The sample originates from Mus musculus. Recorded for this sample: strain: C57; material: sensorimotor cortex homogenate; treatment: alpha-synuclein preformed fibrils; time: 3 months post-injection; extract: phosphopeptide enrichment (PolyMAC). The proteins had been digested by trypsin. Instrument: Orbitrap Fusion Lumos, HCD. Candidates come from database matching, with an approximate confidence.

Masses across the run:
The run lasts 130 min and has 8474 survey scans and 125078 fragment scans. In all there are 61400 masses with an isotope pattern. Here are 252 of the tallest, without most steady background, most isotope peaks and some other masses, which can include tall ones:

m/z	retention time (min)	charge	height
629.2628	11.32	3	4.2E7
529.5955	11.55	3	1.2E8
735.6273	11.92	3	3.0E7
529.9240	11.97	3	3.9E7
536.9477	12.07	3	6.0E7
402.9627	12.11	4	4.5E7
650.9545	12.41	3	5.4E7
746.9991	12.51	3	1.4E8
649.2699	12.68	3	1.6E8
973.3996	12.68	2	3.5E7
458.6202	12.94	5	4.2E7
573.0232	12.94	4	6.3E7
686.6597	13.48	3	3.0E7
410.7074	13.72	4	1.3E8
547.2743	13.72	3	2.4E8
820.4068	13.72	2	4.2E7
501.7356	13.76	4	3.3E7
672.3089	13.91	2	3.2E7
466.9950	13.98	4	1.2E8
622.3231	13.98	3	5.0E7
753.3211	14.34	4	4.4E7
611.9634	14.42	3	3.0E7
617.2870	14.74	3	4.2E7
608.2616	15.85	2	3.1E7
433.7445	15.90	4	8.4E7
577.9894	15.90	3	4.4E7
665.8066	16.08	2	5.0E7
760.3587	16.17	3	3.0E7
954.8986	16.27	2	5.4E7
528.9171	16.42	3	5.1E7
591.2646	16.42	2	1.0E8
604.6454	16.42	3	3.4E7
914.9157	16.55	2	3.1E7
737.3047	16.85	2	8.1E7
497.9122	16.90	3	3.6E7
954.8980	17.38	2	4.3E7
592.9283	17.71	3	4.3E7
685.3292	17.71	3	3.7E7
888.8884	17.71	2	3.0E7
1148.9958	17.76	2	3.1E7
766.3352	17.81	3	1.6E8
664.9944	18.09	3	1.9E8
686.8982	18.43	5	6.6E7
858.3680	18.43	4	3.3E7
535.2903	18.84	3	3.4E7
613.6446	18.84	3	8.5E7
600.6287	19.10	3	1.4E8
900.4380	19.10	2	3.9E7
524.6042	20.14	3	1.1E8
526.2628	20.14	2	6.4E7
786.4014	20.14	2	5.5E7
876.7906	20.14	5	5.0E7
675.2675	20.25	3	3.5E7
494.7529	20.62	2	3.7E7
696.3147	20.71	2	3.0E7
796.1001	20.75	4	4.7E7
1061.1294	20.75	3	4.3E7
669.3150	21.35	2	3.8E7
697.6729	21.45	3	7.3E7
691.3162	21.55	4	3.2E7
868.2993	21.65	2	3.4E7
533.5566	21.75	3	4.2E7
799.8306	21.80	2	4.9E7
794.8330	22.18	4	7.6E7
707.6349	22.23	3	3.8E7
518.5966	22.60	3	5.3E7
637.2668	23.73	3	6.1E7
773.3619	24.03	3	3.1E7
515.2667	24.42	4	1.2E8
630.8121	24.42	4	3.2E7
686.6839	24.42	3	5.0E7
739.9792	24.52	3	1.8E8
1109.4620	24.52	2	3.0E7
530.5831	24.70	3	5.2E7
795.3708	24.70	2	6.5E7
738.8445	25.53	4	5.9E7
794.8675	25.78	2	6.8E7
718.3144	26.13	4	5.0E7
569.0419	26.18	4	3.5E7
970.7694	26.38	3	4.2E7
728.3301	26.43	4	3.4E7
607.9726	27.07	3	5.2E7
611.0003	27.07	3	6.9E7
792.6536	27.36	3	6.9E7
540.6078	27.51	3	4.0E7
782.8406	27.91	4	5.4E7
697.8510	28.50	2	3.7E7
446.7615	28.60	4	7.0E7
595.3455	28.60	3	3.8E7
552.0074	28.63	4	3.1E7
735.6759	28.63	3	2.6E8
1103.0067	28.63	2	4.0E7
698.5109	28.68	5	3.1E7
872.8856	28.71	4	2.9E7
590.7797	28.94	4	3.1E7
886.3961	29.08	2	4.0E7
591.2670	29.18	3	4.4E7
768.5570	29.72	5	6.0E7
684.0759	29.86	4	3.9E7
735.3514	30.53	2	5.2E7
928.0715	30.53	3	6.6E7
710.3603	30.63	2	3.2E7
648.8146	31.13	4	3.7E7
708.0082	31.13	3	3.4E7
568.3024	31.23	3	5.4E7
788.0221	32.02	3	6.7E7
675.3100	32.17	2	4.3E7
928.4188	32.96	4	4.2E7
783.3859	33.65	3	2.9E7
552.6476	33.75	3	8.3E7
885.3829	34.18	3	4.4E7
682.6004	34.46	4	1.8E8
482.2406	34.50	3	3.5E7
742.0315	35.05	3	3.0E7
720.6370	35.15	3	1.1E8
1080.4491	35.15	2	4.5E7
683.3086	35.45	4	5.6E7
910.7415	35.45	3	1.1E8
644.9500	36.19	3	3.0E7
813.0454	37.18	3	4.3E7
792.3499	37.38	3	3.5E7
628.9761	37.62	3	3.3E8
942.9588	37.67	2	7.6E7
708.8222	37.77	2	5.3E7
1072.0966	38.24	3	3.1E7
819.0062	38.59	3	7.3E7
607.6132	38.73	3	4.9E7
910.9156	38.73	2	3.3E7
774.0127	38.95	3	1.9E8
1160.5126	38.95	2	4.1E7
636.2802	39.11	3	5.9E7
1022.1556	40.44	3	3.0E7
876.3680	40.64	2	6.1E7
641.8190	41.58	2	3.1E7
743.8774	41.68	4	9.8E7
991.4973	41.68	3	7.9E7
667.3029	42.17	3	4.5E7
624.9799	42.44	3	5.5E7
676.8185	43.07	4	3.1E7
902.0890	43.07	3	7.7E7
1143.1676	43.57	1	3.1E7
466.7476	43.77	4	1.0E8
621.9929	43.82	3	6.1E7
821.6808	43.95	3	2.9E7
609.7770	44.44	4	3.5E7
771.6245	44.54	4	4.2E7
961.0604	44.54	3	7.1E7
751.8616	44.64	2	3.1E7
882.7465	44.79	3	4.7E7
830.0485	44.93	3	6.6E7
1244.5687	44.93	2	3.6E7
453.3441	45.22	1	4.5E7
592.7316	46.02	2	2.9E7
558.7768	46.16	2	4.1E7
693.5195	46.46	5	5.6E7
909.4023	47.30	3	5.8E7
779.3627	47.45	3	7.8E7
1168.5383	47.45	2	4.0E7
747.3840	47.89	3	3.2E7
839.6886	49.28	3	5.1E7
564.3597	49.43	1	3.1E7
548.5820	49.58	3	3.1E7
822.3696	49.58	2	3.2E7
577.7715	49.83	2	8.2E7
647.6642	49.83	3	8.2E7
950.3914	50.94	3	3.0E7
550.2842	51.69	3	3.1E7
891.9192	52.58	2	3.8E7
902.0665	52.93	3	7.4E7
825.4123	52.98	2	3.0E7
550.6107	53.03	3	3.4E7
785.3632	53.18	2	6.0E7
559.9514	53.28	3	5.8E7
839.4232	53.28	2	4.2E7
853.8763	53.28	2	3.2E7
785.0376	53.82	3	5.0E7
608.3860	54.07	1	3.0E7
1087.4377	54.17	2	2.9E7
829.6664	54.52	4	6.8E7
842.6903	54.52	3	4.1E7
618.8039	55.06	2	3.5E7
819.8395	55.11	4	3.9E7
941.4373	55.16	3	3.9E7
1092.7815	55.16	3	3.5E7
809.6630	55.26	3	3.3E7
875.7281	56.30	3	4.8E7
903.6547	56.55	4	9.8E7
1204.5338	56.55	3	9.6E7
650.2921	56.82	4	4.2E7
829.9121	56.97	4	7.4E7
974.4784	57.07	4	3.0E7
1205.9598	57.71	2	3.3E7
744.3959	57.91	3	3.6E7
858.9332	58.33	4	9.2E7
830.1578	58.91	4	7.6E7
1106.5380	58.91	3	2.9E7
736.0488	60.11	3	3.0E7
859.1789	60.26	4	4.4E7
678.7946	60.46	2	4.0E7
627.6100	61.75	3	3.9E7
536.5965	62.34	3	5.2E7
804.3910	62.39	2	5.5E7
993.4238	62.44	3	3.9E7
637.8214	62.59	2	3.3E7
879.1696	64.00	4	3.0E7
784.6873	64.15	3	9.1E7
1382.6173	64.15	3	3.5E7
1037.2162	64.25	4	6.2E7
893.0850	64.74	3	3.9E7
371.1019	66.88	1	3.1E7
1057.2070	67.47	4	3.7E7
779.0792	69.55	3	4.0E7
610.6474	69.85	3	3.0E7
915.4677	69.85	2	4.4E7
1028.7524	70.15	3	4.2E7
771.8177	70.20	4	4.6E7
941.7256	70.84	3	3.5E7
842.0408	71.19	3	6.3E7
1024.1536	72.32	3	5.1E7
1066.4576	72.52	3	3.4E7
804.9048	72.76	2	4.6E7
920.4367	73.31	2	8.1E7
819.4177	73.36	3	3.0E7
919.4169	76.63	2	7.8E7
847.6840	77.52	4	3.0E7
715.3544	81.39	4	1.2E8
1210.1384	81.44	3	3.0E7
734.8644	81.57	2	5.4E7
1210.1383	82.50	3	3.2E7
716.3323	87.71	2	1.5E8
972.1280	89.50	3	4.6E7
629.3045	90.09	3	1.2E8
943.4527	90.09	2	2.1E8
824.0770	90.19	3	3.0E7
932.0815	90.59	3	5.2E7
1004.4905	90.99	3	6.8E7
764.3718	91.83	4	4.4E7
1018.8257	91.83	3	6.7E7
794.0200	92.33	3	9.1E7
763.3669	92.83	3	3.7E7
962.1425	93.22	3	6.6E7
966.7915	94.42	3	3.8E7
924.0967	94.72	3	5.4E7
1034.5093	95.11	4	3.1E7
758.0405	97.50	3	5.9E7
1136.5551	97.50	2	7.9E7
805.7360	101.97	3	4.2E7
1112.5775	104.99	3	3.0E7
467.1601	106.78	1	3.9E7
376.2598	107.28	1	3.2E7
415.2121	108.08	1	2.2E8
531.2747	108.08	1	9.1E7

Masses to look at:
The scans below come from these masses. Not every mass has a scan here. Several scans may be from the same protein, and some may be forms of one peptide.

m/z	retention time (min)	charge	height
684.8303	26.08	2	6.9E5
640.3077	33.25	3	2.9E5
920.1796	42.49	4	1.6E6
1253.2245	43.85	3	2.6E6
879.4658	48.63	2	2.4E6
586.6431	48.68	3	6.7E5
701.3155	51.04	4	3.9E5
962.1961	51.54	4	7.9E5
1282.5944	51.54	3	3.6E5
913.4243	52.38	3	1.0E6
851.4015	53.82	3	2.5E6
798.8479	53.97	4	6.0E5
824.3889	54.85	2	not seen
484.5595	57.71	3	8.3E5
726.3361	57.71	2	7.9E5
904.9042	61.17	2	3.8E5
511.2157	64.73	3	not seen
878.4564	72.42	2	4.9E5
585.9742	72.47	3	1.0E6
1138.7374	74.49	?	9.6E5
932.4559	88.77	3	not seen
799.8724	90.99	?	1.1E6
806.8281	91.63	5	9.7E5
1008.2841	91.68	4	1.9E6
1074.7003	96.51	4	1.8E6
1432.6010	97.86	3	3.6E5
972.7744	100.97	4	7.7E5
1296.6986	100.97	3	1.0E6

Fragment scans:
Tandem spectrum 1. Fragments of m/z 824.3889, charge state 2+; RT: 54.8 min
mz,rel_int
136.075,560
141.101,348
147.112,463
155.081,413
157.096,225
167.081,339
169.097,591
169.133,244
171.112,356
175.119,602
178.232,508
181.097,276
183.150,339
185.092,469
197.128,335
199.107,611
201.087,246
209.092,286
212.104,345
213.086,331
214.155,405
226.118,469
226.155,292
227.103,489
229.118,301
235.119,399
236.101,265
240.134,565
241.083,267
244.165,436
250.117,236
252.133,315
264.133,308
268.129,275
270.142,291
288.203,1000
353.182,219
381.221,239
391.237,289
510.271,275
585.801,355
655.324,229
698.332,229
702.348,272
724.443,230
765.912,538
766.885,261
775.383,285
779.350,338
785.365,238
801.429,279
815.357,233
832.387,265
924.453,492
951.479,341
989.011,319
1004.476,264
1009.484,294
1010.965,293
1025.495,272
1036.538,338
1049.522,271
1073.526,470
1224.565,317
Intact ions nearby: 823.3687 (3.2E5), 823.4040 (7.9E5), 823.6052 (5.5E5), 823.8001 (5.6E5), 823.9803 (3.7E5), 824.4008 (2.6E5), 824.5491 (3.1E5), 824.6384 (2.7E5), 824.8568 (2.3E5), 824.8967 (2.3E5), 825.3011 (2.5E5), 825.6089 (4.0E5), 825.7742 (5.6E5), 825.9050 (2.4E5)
Candidates: {"APASPGTEDAC[Carbamidomethyl]LSFPK": "70%", "other": "30%"}
Fragment ions: {"169.097": "b2", "240.134": "b3", "147.112": "y1", "244.165": "y2", "141.101": "a2", "1224.565": "y11", "226.155": "y2-H2O", "391.237": "y3"}

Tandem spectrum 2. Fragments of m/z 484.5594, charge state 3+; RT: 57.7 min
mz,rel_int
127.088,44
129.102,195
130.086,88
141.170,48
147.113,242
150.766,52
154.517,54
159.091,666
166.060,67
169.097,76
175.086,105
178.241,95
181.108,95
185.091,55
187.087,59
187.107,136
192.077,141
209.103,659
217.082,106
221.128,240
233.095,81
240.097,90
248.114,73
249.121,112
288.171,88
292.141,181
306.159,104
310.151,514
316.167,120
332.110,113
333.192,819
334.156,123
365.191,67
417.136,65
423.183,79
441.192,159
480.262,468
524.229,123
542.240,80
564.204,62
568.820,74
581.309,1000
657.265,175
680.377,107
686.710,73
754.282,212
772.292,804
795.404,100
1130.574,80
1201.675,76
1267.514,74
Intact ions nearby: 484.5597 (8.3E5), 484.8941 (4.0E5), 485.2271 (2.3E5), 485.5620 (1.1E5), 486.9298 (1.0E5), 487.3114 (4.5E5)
Candidates: {"AHTMTDDVTFWK": "99%"}
Fragment ions: {"581.309": "y4", "333.192": "y2", "772.292": "b7", "159.091": "imm(W)", "209.103": "b2", "310.151": "b3", "480.262": "y3", "147.113": "y1", "221.128": "int(TF-CO)", "754.282": "b7-H2O", "129.102": "y1-H2O", "292.141": "b3-H2O", "657.265": "b6", "441.192": "b4", "334.156": "int(FW)", "524.229": "b5-H2O", "316.167": "y2-NH3", "332.110": "int(TDD)", "249.121": "int(TF)", "680.377": "y5", "217.082": "int(TD)", "306.159": "int(FW-CO)", "795.404": "y6", "181.108": "a2", "130.086": "y1-NH3", "233.095": "int(TM)", "542.240": "b5", "423.183": "b4-H2O"}

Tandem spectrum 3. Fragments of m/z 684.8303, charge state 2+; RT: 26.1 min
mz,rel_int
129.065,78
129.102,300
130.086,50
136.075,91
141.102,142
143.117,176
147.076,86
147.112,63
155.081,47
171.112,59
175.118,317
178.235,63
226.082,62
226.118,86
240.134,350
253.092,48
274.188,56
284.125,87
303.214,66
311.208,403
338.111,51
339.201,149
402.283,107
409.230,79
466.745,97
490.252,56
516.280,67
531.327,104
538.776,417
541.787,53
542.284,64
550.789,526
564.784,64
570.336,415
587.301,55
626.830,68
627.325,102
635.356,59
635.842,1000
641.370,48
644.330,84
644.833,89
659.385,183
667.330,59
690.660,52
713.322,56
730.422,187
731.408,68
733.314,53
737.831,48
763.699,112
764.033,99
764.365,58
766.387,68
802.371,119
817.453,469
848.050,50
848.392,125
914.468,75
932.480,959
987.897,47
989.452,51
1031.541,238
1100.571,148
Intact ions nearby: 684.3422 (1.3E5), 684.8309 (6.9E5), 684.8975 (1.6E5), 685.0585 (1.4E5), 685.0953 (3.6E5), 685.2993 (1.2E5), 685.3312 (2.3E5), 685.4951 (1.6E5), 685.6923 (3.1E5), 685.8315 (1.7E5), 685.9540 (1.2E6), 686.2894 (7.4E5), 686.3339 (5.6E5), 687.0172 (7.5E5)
Candidates: {"GLS[Phospho]VDSAQEVKR": "99%"}
Fragment ions: {"635.842": "parent-H3PO4²⁺", "932.480": "y8", "550.789": "y10-H3PO4²⁺", "817.453": "y7", "240.134": "b3-H3PO4", "175.118": "y1", "1031.541": "y9", "730.422": "y6", "659.385": "y5", "143.117": "a2", "339.201": "b4-H3PO4", "1100.571": "y10-H3PO4", "402.283": "y3", "531.327": "y4", "466.745": "y8²⁺", "409.230": "y7²⁺", "914.468": "y8-H2O", "516.280": "y9²⁺", "303.214": "y2", "171.112": "b2", "338.111": "b3", "641.370": "y5-H2O"}

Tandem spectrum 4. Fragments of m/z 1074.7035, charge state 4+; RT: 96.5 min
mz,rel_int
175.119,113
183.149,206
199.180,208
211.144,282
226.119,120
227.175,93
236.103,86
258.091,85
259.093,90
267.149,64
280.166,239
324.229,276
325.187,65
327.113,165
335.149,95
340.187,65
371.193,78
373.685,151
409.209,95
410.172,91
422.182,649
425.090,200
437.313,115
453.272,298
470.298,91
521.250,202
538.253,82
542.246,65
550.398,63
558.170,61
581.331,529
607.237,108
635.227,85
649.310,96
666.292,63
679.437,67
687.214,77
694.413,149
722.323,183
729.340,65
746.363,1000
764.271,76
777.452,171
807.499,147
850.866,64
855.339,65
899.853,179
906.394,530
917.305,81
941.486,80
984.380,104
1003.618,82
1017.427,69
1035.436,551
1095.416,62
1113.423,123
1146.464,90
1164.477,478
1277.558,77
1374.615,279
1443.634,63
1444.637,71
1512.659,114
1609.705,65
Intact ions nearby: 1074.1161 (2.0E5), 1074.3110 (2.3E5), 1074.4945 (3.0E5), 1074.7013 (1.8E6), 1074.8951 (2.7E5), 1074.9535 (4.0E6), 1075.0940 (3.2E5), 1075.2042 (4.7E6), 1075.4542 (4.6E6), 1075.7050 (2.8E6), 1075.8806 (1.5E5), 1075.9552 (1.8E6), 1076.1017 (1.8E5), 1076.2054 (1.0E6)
Candidates: {"LIPLLEQPVTEDDS[Phospho]EEEFFDAPC[Carbamidomethyl]S[Phospho]PLEEC[Carbamidomethyl]PQVSC[Carbamidomethyl]R": "70%", "LIPLLEQPVT[Phospho]EDDSEEEFFDAPC[Carbamidomethyl]S[Phospho]PLEEC[Carbamidomethyl]PQVSC[Carbamidomethyl]R": "30%"}
The doubt is over which residue is modified.
Fragment ions, taking the likeliest candidate: {"746.363": "y6", "422.182": "y3", "1035.436": "y8", "906.394": "y7", "581.331": "int(PLLEQ)", "1164.477": "y9", "453.272": "int(PLLE)", "211.144": "int(IP)", "1374.615": "y11", "324.229": "b3", "199.180": "a2", "183.149": "int(IP-CO)", "521.250": "y4", "425.090": "int(PC[Carbamidomethyl]S[Phospho])", "722.323": "y12-H3PO4²⁺", "899.853": "y14²⁺", "373.685": "y6²⁺", "807.499": "b7", "226.119": "int(QP)", "437.313": "b4", "175.119": "y1", "984.380": "y16-NH3²⁺", "649.310": "y5", "335.149": "y2", "227.175": "b2", "410.172": "int(FFD)", "259.093": "int(EE)", "1146.464": "y9-H2O", "635.227": "int(PC[Carbamidomethyl]S[Phospho]PL)", "258.091": "int(PC[Carbamidomethyl])", "1003.618": "b9", "371.193": "int(LEQ)", "1277.558": "y10", "764.271": "int(PC[Carbamidomethyl]S[Phospho]PLE)", "1444.637": "y12-H3PO4 13C", "1017.427": "y8-H2O", "679.437": "b6", "325.187": "int(QPV)", "729.340": "y6-NH3", "542.246": "int(PVTED)", "340.187": "int(PLE)", "850.866": "y14-H3PO4²⁺", "550.398": "b5", "1443.634": "y12-H3PO4"}

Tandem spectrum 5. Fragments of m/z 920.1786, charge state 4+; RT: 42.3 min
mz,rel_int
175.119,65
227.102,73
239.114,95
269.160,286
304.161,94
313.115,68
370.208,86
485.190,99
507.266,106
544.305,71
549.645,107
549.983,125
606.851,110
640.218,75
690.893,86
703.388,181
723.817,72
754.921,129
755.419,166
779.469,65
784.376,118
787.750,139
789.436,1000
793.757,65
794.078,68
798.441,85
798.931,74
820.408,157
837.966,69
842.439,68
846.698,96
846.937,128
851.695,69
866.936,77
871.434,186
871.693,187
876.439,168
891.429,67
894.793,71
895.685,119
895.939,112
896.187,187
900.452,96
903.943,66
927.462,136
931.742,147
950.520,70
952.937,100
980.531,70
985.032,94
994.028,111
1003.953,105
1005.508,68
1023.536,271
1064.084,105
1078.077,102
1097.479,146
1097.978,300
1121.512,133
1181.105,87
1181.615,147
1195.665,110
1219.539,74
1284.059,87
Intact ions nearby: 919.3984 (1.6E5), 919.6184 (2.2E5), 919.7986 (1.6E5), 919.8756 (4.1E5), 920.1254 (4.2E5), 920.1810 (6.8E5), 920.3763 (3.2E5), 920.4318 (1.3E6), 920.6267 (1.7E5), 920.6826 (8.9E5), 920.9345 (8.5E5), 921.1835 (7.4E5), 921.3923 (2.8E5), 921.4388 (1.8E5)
Candidates: {"AQGIRPRPPPAAPAQS[Phospho]PPQSPAHS[Phospho]PPGS[Phospho]PVHTHI": "80%", "AQGIRPRPPPAAPAQS[Phospho]PPQS[Phospho]PAHSPPGS[Phospho]PVHTHI": "10%"}
The doubt is over which residue is modified.
Fragment ions, taking the likeliest candidate: {"789.436": "b16-H3PO4²⁺", "269.160": "y2", "1023.536": "y10-H3PO4", "896.187": "parent-H3PO4⁴⁺ 13C2", "703.388": "y6", "755.419": "b15²⁺ 13C", "1121.512": "y10", "754.921": "b15²⁺", "895.685": "parent-H3PO4⁴⁺", "895.939": "parent-H3PO4⁴⁺ 13C", "994.028": "b20-H3PO4²⁺", "1195.665": "b12-NH3", "606.851": "b12²⁺", "507.266": "y4", "1078.077": "b22-H3PO4²⁺", "952.937": "y18-H3PO4²⁺", "239.114": "b3-H2O", "690.893": "b14²⁺", "370.208": "b4", "950.520": "b19-H3PO4²⁺", "837.966": "b17-H3PO4²⁺", "779.469": "b7"}

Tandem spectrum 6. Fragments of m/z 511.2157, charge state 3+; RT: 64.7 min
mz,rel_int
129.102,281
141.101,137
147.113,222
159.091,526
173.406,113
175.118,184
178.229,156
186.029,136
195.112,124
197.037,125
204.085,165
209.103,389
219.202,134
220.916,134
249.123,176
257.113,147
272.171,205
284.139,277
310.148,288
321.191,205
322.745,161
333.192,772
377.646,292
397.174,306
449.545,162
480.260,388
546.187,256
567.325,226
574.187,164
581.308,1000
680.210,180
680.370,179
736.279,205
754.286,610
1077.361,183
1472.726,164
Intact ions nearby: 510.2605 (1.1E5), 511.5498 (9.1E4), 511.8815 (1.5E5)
Compared with scan 2, the neutral mass is about 79.97 Da heavier. Shared peaks include scan 2's b2, b3, y1, y2, y3, y4 and y5.
Candidates: {"AHTMT[Phospho]DDVTFWK": "90%", "AHT[Phospho]MTDDVTFWK": "5%"}
The doubt is over which residue is modified.
Fragment ions, taking the likeliest candidate: {"581.308": "y4", "333.192": "y2", "754.286": "b7-H3PO4", "159.091": "imm(W)", "209.103": "b2", "480.260": "y3", "377.646": "b7-H3PO4²⁺", "310.148": "b3", "129.102": "y1-H2O", "147.113": "y1", "680.370": "y5", "249.123": "int(TF)"}

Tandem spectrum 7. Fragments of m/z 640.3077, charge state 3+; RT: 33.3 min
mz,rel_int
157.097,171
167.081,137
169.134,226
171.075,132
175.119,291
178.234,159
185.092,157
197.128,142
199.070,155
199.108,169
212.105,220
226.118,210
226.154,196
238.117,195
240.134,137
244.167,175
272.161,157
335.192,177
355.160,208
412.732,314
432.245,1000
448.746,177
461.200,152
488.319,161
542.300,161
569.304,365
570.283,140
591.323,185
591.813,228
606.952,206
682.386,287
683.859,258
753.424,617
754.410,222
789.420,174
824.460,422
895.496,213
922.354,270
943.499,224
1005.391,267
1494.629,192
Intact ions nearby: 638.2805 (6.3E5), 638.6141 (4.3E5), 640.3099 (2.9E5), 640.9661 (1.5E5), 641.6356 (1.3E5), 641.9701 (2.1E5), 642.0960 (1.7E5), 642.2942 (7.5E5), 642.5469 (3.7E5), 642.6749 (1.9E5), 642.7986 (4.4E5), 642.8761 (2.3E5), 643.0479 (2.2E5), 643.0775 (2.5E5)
Candidates: {"VPSTS[Phospho]PTGDTAAALHPSTK picked at isotope +1": "65%", "VPS[Phospho]TSPTGDTAAALHPSTK picked at isotope +1": "20%", "VPST[Phospho]SPTGDTAAALHPSTK picked at isotope +1": "10%"}
The doubt is over which residue is modified.
Fragment ions, taking the likeliest candidate: {"432.245": "y4", "753.424": "y7", "824.460": "y8", "569.304": "y5", "412.732": "y8²⁺", "682.386": "y6", "922.354": "b9", "1005.391": "b10-H2O", "169.134": "a2", "895.496": "y9", "335.192": "y3", "157.097": "int(PS-CO)", "199.108": "int(PT)", "185.092": "int(PS)", "197.128": "b2", "167.081": "int(PS-H2O)"}

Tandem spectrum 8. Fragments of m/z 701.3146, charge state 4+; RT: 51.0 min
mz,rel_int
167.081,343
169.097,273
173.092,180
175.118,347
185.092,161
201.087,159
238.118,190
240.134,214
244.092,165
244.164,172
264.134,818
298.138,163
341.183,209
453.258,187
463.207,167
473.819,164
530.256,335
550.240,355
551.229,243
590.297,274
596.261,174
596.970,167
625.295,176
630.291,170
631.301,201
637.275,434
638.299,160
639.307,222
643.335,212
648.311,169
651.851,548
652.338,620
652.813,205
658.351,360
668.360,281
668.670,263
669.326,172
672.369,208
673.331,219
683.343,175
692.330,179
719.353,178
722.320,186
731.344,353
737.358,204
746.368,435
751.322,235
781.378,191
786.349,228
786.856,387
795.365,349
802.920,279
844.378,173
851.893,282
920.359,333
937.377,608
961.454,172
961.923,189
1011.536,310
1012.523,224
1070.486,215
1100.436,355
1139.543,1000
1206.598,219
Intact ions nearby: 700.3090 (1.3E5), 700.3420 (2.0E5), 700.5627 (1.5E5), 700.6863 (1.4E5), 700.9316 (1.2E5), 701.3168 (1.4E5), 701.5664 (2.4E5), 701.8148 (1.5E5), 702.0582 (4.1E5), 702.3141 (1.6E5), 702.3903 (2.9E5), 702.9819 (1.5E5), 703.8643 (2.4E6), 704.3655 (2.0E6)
Candidates: {"RIS[Phospho]NPYLEHSPSQIYGENSSC[Carbamidomethyl]AGR": "85%", "other": "15%"}
Fragment ions: {"937.377": "y9", "746.368": "b13-H3PO4²⁺", "637.275": "y6", "786.856": "b13-NH3²⁺", "550.240": "y5", "1100.436": "y10", "731.344": "b12²⁺", "795.365": "b13²⁺", "175.118": "y1", "920.359": "y9-NH3", "851.893": "b14²⁺", "802.920": "b14-H3PO4²⁺", "590.297": "b10-H3PO4²⁺", "551.229": "b4", "751.322": "y7", "786.349": "b13-H2O²⁺", "453.258": "b4-H3PO4", "722.320": "b12-H2O²⁺", "630.291": "b10-H2O²⁺", "463.207": "y4"}

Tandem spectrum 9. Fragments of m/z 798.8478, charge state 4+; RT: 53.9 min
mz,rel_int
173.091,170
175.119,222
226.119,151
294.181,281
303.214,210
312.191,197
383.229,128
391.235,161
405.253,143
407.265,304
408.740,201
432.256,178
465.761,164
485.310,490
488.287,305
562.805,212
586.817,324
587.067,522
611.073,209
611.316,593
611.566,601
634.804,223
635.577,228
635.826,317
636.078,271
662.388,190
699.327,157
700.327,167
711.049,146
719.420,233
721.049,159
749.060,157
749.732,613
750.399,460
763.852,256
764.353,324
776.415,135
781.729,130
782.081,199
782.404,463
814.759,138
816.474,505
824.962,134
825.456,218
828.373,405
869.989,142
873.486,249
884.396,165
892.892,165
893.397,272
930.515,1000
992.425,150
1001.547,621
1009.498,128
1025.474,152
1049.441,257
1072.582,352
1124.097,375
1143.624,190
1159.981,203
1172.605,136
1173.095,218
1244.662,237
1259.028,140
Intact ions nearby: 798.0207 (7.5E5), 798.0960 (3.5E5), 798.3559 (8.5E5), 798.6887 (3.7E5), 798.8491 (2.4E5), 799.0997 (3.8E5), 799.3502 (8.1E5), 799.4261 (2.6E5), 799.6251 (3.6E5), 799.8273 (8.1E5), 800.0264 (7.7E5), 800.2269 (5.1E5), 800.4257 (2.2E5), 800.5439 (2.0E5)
Candidates: {"TAPPVLPTGY[Phospho]DSEEEEESRPMSYDEKR": "50%", "TAPPVLPTGYDS[Phospho]EEEEESRPMSYDEKR": "30%", "TAPPVLPT[Phospho]GYDSEEEEESRPMSYDEKR": "5%"}
The doubt is over which residue is modified.
Fragment ions, taking the likeliest candidate: {"828.373": "y13²⁺", "764.353": "y12²⁺ 13C", "893.397": "y14²⁺ 13C", "1049.441": "y17-H2O²⁺", "763.852": "y12²⁺", "634.804": "y10²⁺", "175.119": "y1", "303.214": "y2", "432.256": "y3", "173.091": "b2", "892.892": "y14²⁺", "699.327": "y11²⁺", "1025.474": "y8", "992.425": "y16-NH3²⁺"}

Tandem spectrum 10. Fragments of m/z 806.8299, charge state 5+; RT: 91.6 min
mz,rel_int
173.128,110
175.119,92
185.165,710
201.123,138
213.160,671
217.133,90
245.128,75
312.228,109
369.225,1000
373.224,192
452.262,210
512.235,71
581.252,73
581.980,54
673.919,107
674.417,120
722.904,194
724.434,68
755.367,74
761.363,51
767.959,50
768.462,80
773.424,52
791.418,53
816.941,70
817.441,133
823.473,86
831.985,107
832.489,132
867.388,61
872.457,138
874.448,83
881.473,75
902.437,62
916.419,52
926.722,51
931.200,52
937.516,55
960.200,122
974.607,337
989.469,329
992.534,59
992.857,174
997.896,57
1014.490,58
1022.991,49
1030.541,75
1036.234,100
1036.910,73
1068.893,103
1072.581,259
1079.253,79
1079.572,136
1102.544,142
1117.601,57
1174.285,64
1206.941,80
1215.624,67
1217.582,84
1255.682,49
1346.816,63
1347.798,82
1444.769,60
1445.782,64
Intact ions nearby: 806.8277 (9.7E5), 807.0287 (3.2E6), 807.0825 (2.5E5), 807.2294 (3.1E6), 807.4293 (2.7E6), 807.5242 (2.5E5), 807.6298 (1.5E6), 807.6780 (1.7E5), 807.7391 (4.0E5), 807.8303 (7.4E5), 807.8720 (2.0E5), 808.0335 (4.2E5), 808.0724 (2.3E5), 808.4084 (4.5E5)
Candidates: {"IVVTGNNEDISFSRPADLDLIQSTPFKPLALKT[Phospho]PPR": "90%"}
Fragment ions: {"369.225": "y3", "185.165": "a2", "213.160": "b2", "974.607": "y9-H3PO4", "1072.581": "y9", "452.262": "y4-H3PO4", "722.904": "y12²⁺", "373.224": "int(PFK)", "201.123": "int(VT)", "872.457": "y15-NH3²⁺", "817.441": "y14²⁺ 13C", "832.489": "y15-H3PO4²⁺ 13C", "674.417": "y12-H3PO4²⁺ 13C", "173.128": "int(VT-CO)", "312.228": "b3", "831.985": "y15-H3PO4²⁺", "673.919": "y12-H3PO4²⁺", "175.119": "y1", "217.133": "int(PF-CO)", "768.462": "y14-H3PO4²⁺ 13C", "245.128": "int(PF)", "512.235": "int(PADLD)", "816.941": "y14²⁺", "724.434": "y13-H3PO4²⁺", "1346.816": "y12-H3PO4", "1444.769": "y25²⁺", "992.534": "y26³⁺", "937.516": "y16²⁺", "791.418": "y6", "773.424": "y13²⁺", "767.959": "y14-H3PO4²⁺"}

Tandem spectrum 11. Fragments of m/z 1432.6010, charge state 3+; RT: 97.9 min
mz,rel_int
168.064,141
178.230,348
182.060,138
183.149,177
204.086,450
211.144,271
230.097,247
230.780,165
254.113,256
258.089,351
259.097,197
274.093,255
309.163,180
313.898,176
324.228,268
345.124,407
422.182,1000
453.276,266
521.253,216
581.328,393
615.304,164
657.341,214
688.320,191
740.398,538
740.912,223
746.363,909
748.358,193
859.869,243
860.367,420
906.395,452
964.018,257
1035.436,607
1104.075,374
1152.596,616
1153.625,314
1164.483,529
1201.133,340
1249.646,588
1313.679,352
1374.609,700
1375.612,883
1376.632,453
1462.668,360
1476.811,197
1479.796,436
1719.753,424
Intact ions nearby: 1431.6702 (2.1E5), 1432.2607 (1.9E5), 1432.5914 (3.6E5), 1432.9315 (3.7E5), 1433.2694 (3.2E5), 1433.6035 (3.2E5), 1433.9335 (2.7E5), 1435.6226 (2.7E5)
Candidates: {"LIPLLEQPVT[Phospho]EDDS[Phospho]EEEFFDAPC[Carbamidomethyl]SPLEEC[Carbamidomethyl]PQVSC[Carbamidomethyl]R": "65%", "LIPLLEQPVTEDDS[Phospho]EEEFFDAPC[Carbamidomethyl]S[Phospho]PLEEC[Carbamidomethyl]PQVSC[Carbamidomethyl]R": "15%", "LIPLLEQPVT[Phospho]EDDSEEEFFDAPC[Carbamidomethyl]S[Phospho]PLEEC[Carbamidomethyl]PQVSC[Carbamidomethyl]R": "10%"}
The doubt is over which residue is modified.
Fragment ions, taking the likeliest candidate: {"422.182": "y3", "746.363": "y6", "1375.612": "y11 13C", "1374.609": "y11", "1035.436": "y8", "1164.483": "y9", "906.395": "y7", "860.367": "y14²⁺ 13C", "345.124": "int(PC[Carbamidomethyl]S)", "581.328": "int(PLLEQ)", "1313.679": "b11", "324.228": "b3", "859.869": "y14²⁺", "521.253": "y4"}

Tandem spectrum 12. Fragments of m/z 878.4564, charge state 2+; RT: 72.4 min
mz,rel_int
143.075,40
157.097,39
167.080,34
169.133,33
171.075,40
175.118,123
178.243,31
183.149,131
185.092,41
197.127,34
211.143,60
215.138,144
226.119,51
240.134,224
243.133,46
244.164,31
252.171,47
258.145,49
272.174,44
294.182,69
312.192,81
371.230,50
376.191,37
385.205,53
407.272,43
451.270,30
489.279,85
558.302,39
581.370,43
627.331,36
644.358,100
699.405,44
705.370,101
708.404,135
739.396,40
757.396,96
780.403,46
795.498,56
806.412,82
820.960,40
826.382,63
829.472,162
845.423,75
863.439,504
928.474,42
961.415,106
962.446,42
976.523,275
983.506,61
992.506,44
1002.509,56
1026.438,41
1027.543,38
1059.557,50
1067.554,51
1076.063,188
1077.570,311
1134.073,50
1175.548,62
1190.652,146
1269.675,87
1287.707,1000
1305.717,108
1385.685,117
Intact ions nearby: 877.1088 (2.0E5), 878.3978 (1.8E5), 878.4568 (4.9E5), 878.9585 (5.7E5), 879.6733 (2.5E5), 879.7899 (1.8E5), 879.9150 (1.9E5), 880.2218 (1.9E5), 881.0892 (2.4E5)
Candidates: {"LEKPLTIGTFS[Phospho]LNSR": "95%"}
Fragment ions: {"1287.707": "y12-H3PO4", "863.439": "y8-H3PO4", "1077.570": "y10-H3PO4", "976.523": "y9-H3PO4", "240.134": "int(EK-H2O)", "829.472": "parent-H3PO4²⁺", "1190.652": "y11-H3PO4", "215.138": "a2", "708.404": "y13-H3PO4²⁺", "183.149": "int(PL-CO)", "175.118": "y1", "1385.685": "y12", "961.415": "y8", "705.370": "y6-H3PO4", "644.358": "y12-H3PO4²⁺", "757.396": "y13²⁺", "489.279": "y4", "806.412": "y7-H3PO4", "312.192": "int(PLT)", "294.182": "int(PLT-H2O)", "1175.548": "y10", "211.143": "int(PL)", "795.498": "b7", "371.230": "b3", "258.145": "int(EK)", "243.133": "b2", "581.370": "b5", "558.302": "y5-H3PO4", "376.191": "y3"}

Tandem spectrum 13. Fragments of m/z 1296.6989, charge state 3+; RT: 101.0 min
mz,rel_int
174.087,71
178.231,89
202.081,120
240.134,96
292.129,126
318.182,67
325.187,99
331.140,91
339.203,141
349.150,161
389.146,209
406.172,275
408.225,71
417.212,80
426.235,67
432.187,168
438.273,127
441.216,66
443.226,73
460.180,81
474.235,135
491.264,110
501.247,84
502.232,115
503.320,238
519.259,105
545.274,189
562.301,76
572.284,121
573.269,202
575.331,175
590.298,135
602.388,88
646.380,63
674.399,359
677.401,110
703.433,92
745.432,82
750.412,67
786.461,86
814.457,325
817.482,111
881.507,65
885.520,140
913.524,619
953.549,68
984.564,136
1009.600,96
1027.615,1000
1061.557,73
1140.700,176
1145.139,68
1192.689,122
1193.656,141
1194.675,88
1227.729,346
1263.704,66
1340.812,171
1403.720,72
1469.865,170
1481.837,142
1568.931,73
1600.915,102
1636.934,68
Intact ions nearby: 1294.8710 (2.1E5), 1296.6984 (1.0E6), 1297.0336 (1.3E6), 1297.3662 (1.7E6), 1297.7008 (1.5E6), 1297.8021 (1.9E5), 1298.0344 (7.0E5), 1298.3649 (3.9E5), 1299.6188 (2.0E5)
Candidates: {"NSFGLAPAAPLQVHVPLS[Phospho]PNQTVEISLPLNTVGSVLK": "85%", "NSFGLAPAAPLQVHVPLSPNQT[Phospho]VEISLPLNTVGSVLK": "5%"}
The doubt is over which residue is modified.
Fragment ions, taking the likeliest candidate: {"1027.615": "y10", "913.524": "y9-NH3", "674.399": "int(PLQVHV)", "1227.729": "y12", "406.172": "b4", "503.320": "y5", "389.146": "b4-NH3", "573.269": "b6-NH3", "1140.700": "y11", "575.331": "int(PLQVH)", "1340.812": "y13", "1469.865": "y14", "349.150": "b3", "339.203": "int(PLQ)", "1193.656": "y22²⁺", "590.298": "b6", "438.273": "int(PLQV)", "292.129": "int(SFG)", "572.284": "b6-H2O", "202.081": "b2", "502.232": "b5-NH3", "817.482": "y8", "491.264": "a5", "519.259": "b5", "1600.915": "y31-H3PO4²⁺", "325.187": "int(PLN)", "240.134": "int(APA)", "1009.600": "y10-H2O", "703.433": "y7", "331.140": "b3-H2O", "602.388": "y6", "501.247": "b5-H2O", "562.301": "a6", "1568.931": "y15", "443.226": "int(NQTV)", "1403.720": "b14", "174.087": "a2", "426.235": "int(PLNT)", "318.182": "int(FGL)"}

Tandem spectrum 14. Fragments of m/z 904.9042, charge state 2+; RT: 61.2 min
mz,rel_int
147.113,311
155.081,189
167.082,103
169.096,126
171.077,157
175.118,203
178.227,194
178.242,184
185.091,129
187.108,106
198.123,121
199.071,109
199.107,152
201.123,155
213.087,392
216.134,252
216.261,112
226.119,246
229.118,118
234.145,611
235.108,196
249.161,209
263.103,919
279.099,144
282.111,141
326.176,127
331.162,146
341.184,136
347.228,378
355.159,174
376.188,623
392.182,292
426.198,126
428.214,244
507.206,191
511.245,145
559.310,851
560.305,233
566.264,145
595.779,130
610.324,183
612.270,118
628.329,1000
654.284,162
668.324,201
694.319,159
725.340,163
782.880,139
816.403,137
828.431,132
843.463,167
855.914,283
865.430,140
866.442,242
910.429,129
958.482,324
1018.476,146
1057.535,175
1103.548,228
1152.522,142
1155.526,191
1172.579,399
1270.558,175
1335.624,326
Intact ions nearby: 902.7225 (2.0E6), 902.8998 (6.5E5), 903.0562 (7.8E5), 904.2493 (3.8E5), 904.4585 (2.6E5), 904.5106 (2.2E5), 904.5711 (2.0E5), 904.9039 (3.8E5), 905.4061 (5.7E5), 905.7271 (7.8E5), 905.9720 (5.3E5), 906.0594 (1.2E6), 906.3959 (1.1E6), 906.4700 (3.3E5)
Candidates: {"FDLYDVDSKS[Phospho]PDLSK": "95%", "FDLYDVDS[Phospho]KSPDLSK": "5%"}
The doubt is over which residue is modified.
Fragment ions, taking the likeliest candidate: {"628.329": "y6-H3PO4", "263.103": "b2", "559.310": "y5", "376.188": "b3", "234.145": "y2", "1172.579": "y11-H3PO4", "213.087": "int(PD)", "347.228": "y3", "958.482": "y9-H3PO4", "147.113": "y1", "392.182": "int(DLY)", "855.914": "parent-H3PO4²⁺", "216.134": "y2-H2O", "668.324": "y12-H3PO4²⁺", "235.108": "a2", "507.206": "int(DLYD)", "1155.526": "y10", "1270.558": "y11", "843.463": "y8-H3PO4", "654.284": "b5", "201.123": "int(LS)", "331.162": "int(DSK)", "279.099": "int(YD)", "1152.522": "b10-H3PO4", "185.091": "int(PD-CO)", "229.118": "int(DL)"}

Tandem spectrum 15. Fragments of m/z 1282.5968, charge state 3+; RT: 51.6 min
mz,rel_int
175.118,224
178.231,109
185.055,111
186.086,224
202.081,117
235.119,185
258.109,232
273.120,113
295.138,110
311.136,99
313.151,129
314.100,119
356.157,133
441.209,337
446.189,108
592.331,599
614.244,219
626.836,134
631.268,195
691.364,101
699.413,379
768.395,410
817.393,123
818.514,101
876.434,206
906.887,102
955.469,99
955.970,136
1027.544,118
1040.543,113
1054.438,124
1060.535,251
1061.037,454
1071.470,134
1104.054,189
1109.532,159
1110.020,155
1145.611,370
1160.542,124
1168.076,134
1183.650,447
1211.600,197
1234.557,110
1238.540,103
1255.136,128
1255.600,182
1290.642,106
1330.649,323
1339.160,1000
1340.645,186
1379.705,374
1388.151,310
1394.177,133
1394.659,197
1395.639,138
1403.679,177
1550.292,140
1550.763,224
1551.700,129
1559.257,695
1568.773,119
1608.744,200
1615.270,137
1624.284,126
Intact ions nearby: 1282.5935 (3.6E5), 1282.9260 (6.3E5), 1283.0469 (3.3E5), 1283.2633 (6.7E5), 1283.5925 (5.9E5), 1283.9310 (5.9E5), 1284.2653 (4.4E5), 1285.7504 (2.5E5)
Candidates: {"ANSTQEPSQQPASSGASPLSASEGPES[Phospho]PGSSRPSVAGLR": "90%"}
Fragment ions: {"1339.160": "y29-H3PO4²⁺", "1559.257": "y33-H3PO4²⁺", "592.331": "y12²⁺", "1061.037": "y22-H3PO4²⁺ 13C", "1183.650": "y12", "768.395": "y16-H3PO4²⁺", "699.413": "y7", "441.209": "int(PSQQ)", "1388.151": "y29²⁺", "1060.535": "y22-H3PO4²⁺", "258.109": "int(QE)", "175.118": "y1", "186.086": "b2", "614.244": "b6-NH3", "876.434": "y18-H3PO4²⁺", "1211.600": "y26-H3PO4²⁺", "631.268": "b6", "1104.054": "y23-H3PO4²⁺", "1109.532": "y22²⁺", "955.970": "y20-H3PO4²⁺ 13C", "1168.076": "y25-H3PO4²⁺", "626.836": "y13-H3PO4²⁺", "1071.470": "b10", "356.157": "b4-H2O", "313.151": "int(PSQ)", "1255.136": "y27-H3PO4²⁺", "1054.438": "b10-NH3", "817.393": "y16²⁺", "202.081": "int(NS)", "273.120": "b3", "295.138": "int(PSQ-H2O)", "446.189": "int(STQE)", "1290.642": "y28-H3PO4²⁺", "691.364": "y14-H3PO4²⁺", "955.469": "y20-H3PO4²⁺"}

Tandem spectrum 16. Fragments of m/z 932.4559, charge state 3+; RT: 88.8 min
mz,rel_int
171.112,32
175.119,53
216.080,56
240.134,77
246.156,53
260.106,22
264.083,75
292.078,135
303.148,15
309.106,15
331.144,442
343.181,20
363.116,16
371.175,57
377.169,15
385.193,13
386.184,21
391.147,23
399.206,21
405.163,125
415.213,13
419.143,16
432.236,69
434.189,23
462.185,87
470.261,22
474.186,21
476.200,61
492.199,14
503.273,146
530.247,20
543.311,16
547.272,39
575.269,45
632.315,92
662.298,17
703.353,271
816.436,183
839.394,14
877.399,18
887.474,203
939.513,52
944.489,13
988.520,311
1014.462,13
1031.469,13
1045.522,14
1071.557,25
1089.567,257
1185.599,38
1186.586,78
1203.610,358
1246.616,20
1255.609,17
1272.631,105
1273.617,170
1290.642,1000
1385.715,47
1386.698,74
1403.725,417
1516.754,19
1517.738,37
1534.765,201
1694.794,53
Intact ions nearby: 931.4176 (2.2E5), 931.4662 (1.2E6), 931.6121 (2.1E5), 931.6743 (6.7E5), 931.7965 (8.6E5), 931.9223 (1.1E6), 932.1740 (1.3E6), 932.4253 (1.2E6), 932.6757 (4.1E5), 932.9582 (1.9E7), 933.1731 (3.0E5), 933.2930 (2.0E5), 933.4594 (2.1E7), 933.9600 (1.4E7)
Candidates: {"AASQTFPLGPTHEPASALM[Oxidation]EPLPC[Carbamidomethyl]TR": "45%", "AVSRNSC[Carbamidomethyl]LWAQLNSARTNDSTDATR picked at isotope +1": "5%", "other": "50%"}
Another sequence also explains some of the peaks.
Fragment ions, taking the likeliest candidate: {"1290.642": "y11", "1203.610": "y10", "703.353": "b7", "816.436": "b8", "1273.617": "y11-NH3", "1272.631": "y11-H2O", "1186.586": "y10-NH3", "175.119": "y1", "1185.599": "y10-H2O", "1071.557": "b11"}

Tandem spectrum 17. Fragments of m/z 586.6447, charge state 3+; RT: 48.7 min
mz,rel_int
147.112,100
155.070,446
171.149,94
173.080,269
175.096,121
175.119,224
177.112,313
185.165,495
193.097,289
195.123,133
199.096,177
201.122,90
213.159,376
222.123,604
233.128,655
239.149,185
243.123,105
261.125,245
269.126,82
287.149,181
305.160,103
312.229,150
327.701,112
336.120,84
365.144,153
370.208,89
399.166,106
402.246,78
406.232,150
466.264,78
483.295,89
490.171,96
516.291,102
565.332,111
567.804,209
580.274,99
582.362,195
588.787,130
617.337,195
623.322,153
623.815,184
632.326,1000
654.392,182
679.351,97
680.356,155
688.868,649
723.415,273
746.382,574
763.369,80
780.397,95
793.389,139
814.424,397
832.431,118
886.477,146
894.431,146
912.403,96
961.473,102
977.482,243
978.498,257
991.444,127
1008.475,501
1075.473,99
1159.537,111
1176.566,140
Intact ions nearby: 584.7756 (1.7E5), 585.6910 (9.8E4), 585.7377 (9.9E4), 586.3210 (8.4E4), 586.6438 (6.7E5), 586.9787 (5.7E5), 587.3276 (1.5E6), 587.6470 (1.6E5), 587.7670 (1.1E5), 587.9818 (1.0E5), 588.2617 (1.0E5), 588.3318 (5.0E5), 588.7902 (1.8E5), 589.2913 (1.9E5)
Candidates: {"VIVVGNPANTNC[Carbamidomethyl]LTASK": "99%"}
Fragment ions: {"1008.475": "y9", "185.165": "a2", "213.159": "b2", "582.362": "b6", "406.232": "y4", "312.229": "b3", "894.431": "y8", "1176.566": "y11", "793.389": "y7", "588.787": "y11²⁺", "991.444": "y9-NH3", "565.332": "b6-NH3", "1159.537": "y11-NH3", "147.112": "y1", "580.274": "y11-NH3²⁺", "679.351": "y6", "490.171": "int(NTNC[Carbamidomethyl])", "370.208": "int(VVGN)", "269.126": "int(GNP)"}

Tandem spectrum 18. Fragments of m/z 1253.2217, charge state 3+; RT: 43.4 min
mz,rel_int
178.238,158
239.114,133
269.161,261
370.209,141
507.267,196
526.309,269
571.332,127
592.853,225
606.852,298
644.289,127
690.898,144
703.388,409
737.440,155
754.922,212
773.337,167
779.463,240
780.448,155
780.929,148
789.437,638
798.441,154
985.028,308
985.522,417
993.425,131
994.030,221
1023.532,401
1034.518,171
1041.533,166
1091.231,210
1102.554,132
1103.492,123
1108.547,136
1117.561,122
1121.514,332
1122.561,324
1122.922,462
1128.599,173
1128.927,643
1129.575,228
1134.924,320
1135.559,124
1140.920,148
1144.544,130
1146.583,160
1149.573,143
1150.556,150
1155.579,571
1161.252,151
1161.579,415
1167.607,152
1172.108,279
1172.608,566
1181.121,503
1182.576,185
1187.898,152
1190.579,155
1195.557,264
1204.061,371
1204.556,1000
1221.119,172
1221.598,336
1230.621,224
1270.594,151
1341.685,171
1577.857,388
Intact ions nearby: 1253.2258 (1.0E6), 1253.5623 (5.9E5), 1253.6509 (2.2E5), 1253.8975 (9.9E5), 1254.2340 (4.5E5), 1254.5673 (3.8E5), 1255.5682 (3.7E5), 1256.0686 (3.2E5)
Candidates: {"AQGIRPRPPPAAPAQS[Phospho]PPQS[Phospho]PAHS[Phospho]PPGS[Phospho]PVHTHI": "60%", "other": "40%"}
Fragment ions: {"789.437": "b16-H3PO4²⁺", "703.388": "y6", "1023.532": "y10-H3PO4", "1577.857": "b16-H3PO4", "1121.514": "y10", "606.852": "b12²⁺", "526.309": "b5", "269.161": "y2", "779.463": "b7", "754.922": "b15²⁺", "507.267": "y4", "690.898": "b14²⁺", "370.209": "b4", "239.114": "b3-H2O", "571.332": "b11²⁺"}

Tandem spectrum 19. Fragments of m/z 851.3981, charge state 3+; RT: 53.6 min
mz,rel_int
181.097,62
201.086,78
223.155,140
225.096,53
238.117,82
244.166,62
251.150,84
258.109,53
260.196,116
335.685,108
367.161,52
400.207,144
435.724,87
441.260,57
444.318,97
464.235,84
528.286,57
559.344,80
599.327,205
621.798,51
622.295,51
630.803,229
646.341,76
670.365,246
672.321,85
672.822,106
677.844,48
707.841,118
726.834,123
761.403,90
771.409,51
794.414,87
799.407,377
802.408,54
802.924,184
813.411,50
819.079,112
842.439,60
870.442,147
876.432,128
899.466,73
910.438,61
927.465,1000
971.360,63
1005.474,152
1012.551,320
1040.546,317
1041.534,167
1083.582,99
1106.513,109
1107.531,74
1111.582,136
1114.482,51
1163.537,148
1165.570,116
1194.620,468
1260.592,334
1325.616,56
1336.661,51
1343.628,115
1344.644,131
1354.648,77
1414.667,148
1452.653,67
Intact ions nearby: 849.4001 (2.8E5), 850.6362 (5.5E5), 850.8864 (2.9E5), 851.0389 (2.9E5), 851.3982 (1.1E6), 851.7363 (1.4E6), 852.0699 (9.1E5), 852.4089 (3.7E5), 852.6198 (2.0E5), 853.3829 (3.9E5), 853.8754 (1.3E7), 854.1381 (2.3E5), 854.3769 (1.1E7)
Candidates: {"RAAAASAAEAGIAT[Phospho]PGTEDSDDALLK": "99%"}
Fragment ions: {"927.465": "b11", "1194.620": "b14-H3PO4", "799.407": "b9", "1260.592": "y12", "1012.551": "a12", "1040.546": "b12", "670.365": "b8", "630.803": "y12²⁺", "599.327": "b7", "1005.474": "y9", "1163.537": "y11", "1414.667": "y14-H3PO4", "870.442": "b10", "400.207": "b9²⁺", "1111.582": "b13", "876.432": "y8", "707.841": "y14-H3PO4²⁺", "260.196": "y2", "1343.628": "y13-H3PO4", "1106.513": "y10", "335.685": "b8²⁺", "672.822": "y13-H3PO4²⁺ 13C", "1083.582": "a13", "444.318": "y4", "761.403": "y7", "435.724": "b10²⁺", "672.321": "y13-H3PO4²⁺", "464.235": "b11²⁺", "559.344": "y5", "201.086": "int(AE)", "646.341": "b15-H3PO4²⁺", "899.466": "a11", "910.438": "b11-NH3", "528.286": "b6", "441.260": "b5", "258.109": "int(EAG)", "622.295": "y12-NH3²⁺", "621.798": "y12-H2O²⁺", "771.409": "a9"}

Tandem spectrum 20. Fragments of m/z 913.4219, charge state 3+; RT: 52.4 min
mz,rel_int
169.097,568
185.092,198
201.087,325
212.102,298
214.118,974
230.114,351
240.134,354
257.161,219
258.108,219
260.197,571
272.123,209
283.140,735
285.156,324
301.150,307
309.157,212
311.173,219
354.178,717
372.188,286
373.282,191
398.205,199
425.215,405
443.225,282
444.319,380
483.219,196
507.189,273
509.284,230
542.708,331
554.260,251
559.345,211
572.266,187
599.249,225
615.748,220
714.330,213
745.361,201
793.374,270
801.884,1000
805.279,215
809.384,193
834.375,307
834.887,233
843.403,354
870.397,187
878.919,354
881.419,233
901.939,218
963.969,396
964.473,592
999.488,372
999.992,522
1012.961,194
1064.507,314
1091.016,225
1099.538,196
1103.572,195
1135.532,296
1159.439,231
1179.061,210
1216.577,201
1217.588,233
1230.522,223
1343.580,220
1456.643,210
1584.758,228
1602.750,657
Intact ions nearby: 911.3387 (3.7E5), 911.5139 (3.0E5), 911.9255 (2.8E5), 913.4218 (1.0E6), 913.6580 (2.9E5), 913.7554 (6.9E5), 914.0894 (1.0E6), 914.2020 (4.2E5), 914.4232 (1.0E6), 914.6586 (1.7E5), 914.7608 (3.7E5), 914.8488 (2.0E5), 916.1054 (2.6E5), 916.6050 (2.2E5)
Candidates: {"AAAASAAEAGIAT[Phospho]PGTEGERDSDDALLK": "90%"}
Fragment ions: {"801.884": "y15²⁺", "214.118": "b3", "354.178": "b5-H2O", "1602.750": "y15", "964.473": "y19-H3PO4²⁺ 13C", "260.197": "y2", "999.992": "y20-H3PO4²⁺ 13C", "425.215": "b6-H2O", "963.969": "y19-H3PO4²⁺", "444.319": "y4", "999.488": "y20-H3PO4²⁺", "843.403": "y16-H3PO4²⁺", "878.919": "y17-H3PO4²⁺", "230.114": "int(AAS)", "201.087": "int(AE)", "285.156": "b4", "301.150": "int(AAAS)", "212.102": "int(AAS-H2O)", "372.188": "b5", "443.225": "b6", "793.374": "y15-NH3²⁺", "1584.758": "y15-H2O", "258.108": "int(EAG)", "257.161": "a4", "559.345": "y5", "272.123": "int(AAE)", "1099.538": "y22-H3PO4²⁺", "1012.961": "y19²⁺", "373.282": "y3"}

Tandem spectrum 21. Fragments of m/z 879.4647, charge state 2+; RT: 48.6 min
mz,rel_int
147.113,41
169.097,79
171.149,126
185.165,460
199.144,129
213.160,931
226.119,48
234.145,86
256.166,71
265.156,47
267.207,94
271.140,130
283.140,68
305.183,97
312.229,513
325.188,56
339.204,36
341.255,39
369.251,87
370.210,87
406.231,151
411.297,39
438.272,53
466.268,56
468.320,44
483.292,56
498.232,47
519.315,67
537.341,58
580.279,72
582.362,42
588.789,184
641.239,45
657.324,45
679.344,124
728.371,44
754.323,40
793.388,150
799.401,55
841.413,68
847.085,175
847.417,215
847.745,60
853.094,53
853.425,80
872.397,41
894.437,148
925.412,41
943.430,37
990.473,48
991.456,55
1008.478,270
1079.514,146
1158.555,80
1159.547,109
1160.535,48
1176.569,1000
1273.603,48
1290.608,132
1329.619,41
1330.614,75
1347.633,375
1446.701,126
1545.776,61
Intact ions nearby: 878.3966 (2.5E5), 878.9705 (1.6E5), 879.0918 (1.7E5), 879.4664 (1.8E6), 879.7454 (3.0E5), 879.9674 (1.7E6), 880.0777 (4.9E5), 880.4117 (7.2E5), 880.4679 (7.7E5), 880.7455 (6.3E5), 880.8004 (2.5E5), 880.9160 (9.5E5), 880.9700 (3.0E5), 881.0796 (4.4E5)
The same neutral mass as scan 17, at another charge and at about the same time. Recurring here: scan 17's y1, y4, y6, y7, y8, y9, y11 and y11²⁺.
Candidates: {"VIVVGNPANTNC[Carbamidomethyl]LTASK": "99%"}
Fragment ions: {"1176.569": "y11", "213.160": "b2", "312.229": "b3", "185.165": "a2", "1347.633": "y13", "1008.478": "y9", "588.789": "y11²⁺", "406.231": "y4", "793.388": "y7", "894.437": "y8", "1079.514": "y10", "1290.608": "y12", "271.140": "int(VGN)", "199.144": "int(VV)", "171.149": "int(VV-CO)", "1446.701": "y14", "679.344": "y6", "1159.547": "y11-NH3", "305.183": "y3", "369.251": "int(IVVG)", "370.210": "int(VVGN)", "234.145": "y2", "1158.555": "y11-H2O", "169.097": "int(PA)", "1330.614": "y13-NH3", "580.279": "y11-NH3²⁺", "256.166": "int(VVG)", "283.140": "int(NPA)", "519.315": "y5", "1545.776": "y15", "991.456": "y9-NH3", "990.473": "y9-H2O", "498.232": "int(PANTN)", "468.320": "b5", "582.362": "b6", "147.113": "y1", "1329.619": "y13-H2O", "411.297": "b4"}

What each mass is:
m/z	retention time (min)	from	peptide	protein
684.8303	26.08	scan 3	GLS[Phospho]VDSAQEVKR	Trrap
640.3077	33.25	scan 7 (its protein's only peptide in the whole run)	VPSTS[Phospho]PTGDTAAALHPSTK picked at isotope +1 (site uncertain)	Cux2 (rests on one peptide)
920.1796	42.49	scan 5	AQGIRPRPPPAAPAQS[Phospho]PPQSPAHS[Phospho]PPGS[Phospho]PVHTHI (site uncertain)	Cpne5
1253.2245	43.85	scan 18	AQGIRPRPPPAAPAQS[Phospho]PPQS[Phospho]PAHS[Phospho]PPGS[Phospho]PVHTHI (uncertain)	Cpne5, if the peptide is right
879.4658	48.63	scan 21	VIVVGNPANTNC[Carbamidomethyl]LTASK	Mdh1
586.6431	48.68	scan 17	VIVVGNPANTNC[Carbamidomethyl]LTASK	Mdh1
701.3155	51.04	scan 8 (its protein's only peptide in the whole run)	RIS[Phospho]NPYLEHSPSQIYGENSSC[Carbamidomethyl]AGR	Rapgef5 (rests on one peptide)
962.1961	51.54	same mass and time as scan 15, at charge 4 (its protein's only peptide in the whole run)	ANSTQEPSQQPASSGASPLSASEGPES[Phospho]PGSSRPSVAGLR	Pdlim5 (rests on one peptide)
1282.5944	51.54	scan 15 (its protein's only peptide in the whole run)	ANSTQEPSQQPASSGASPLSASEGPES[Phospho]PGSSRPSVAGLR	Pdlim5 (rests on one peptide)
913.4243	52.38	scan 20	AAAASAAEAGIAT[Phospho]PGTEGERDSDDALLK	a variant or close relative of Psmd4
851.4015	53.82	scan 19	RAAAASAAEAGIAT[Phospho]PGTEDSDDALLK	Psmd4
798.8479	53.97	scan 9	TAPPVLPTGY[Phospho]DSEEEEESRPMSYDEKR (site uncertain)	Brd2
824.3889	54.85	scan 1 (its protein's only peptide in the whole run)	APASPGTEDAC[Carbamidomethyl]LSFPK (uncertain)	Armc2, if the peptide is right (rests on one peptide)
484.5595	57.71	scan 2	AHTMTDDVTFWK	Cltc
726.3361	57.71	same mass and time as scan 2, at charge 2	AHTMTDDVTFWK	Cltc
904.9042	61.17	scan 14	FDLYDVDSKS[Phospho]PDLSK (site uncertain)	Cpne5
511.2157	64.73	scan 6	AHTMT[Phospho]DDVTFWK (site uncertain)	Cltc
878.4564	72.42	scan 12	LEKPLTIGTFS[Phospho]LNSR	Cpne5
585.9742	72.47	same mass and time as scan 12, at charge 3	LEKPLTIGTFS[Phospho]LNSR	Cpne5
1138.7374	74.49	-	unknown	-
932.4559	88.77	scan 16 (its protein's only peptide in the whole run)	AASQTFPLGPTHEPASALM[Oxidation]EPLPC[Carbamidomethyl]TR (only a guess)	Smug1, if the peptide is right (rests on one peptide)
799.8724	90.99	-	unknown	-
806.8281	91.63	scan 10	IVVTGNNEDISFSRPADLDLIQSTPFKPLALKT[Phospho]PPR	Mff
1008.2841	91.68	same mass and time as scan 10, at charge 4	IVVTGNNEDISFSRPADLDLIQSTPFKPLALKT[Phospho]PPR	Mff
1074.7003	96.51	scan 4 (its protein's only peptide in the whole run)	LIPLLEQPVTEDDS[Phospho]EEEFFDAPC[Carbamidomethyl]S[Phospho]PLEEC[Carbamidomethyl]PQVSC[Carbamidomethyl]R (site uncertain)	Vps13a (rests on one peptide)
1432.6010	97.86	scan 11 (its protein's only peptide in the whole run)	LIPLLEQPVT[Phospho]EDDS[Phospho]EEEFFDAPC[Carbamidomethyl]SPLEEC[Carbamidomethyl]PQVSC[Carbamidomethyl]R (site uncertain)	Vps13a (rests on one peptide)
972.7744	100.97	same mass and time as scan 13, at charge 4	NSFGLAPAAPLQVHVPLS[Phospho]PNQTVEISLPLNTVGSVLK (site uncertain)	Ap1b1
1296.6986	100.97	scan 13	NSFGLAPAAPLQVHVPLS[Phospho]PNQTVEISLPLNTVGSVLK (site uncertain)	Ap1b1

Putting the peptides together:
- Scans 5, 12 and 14: 3 peptides of Copine-5 (Cpne5, Q8JZW4). These scans cover residues 94-108, 130-144 and 560-593 of its 593 residues. Scan 18 may belong here too.
- Scans 19 and 20: 2 peptides of 26S proteasome non-ATPase regulatory subunit 4 (Psmd4, O35226) or of its close relatives.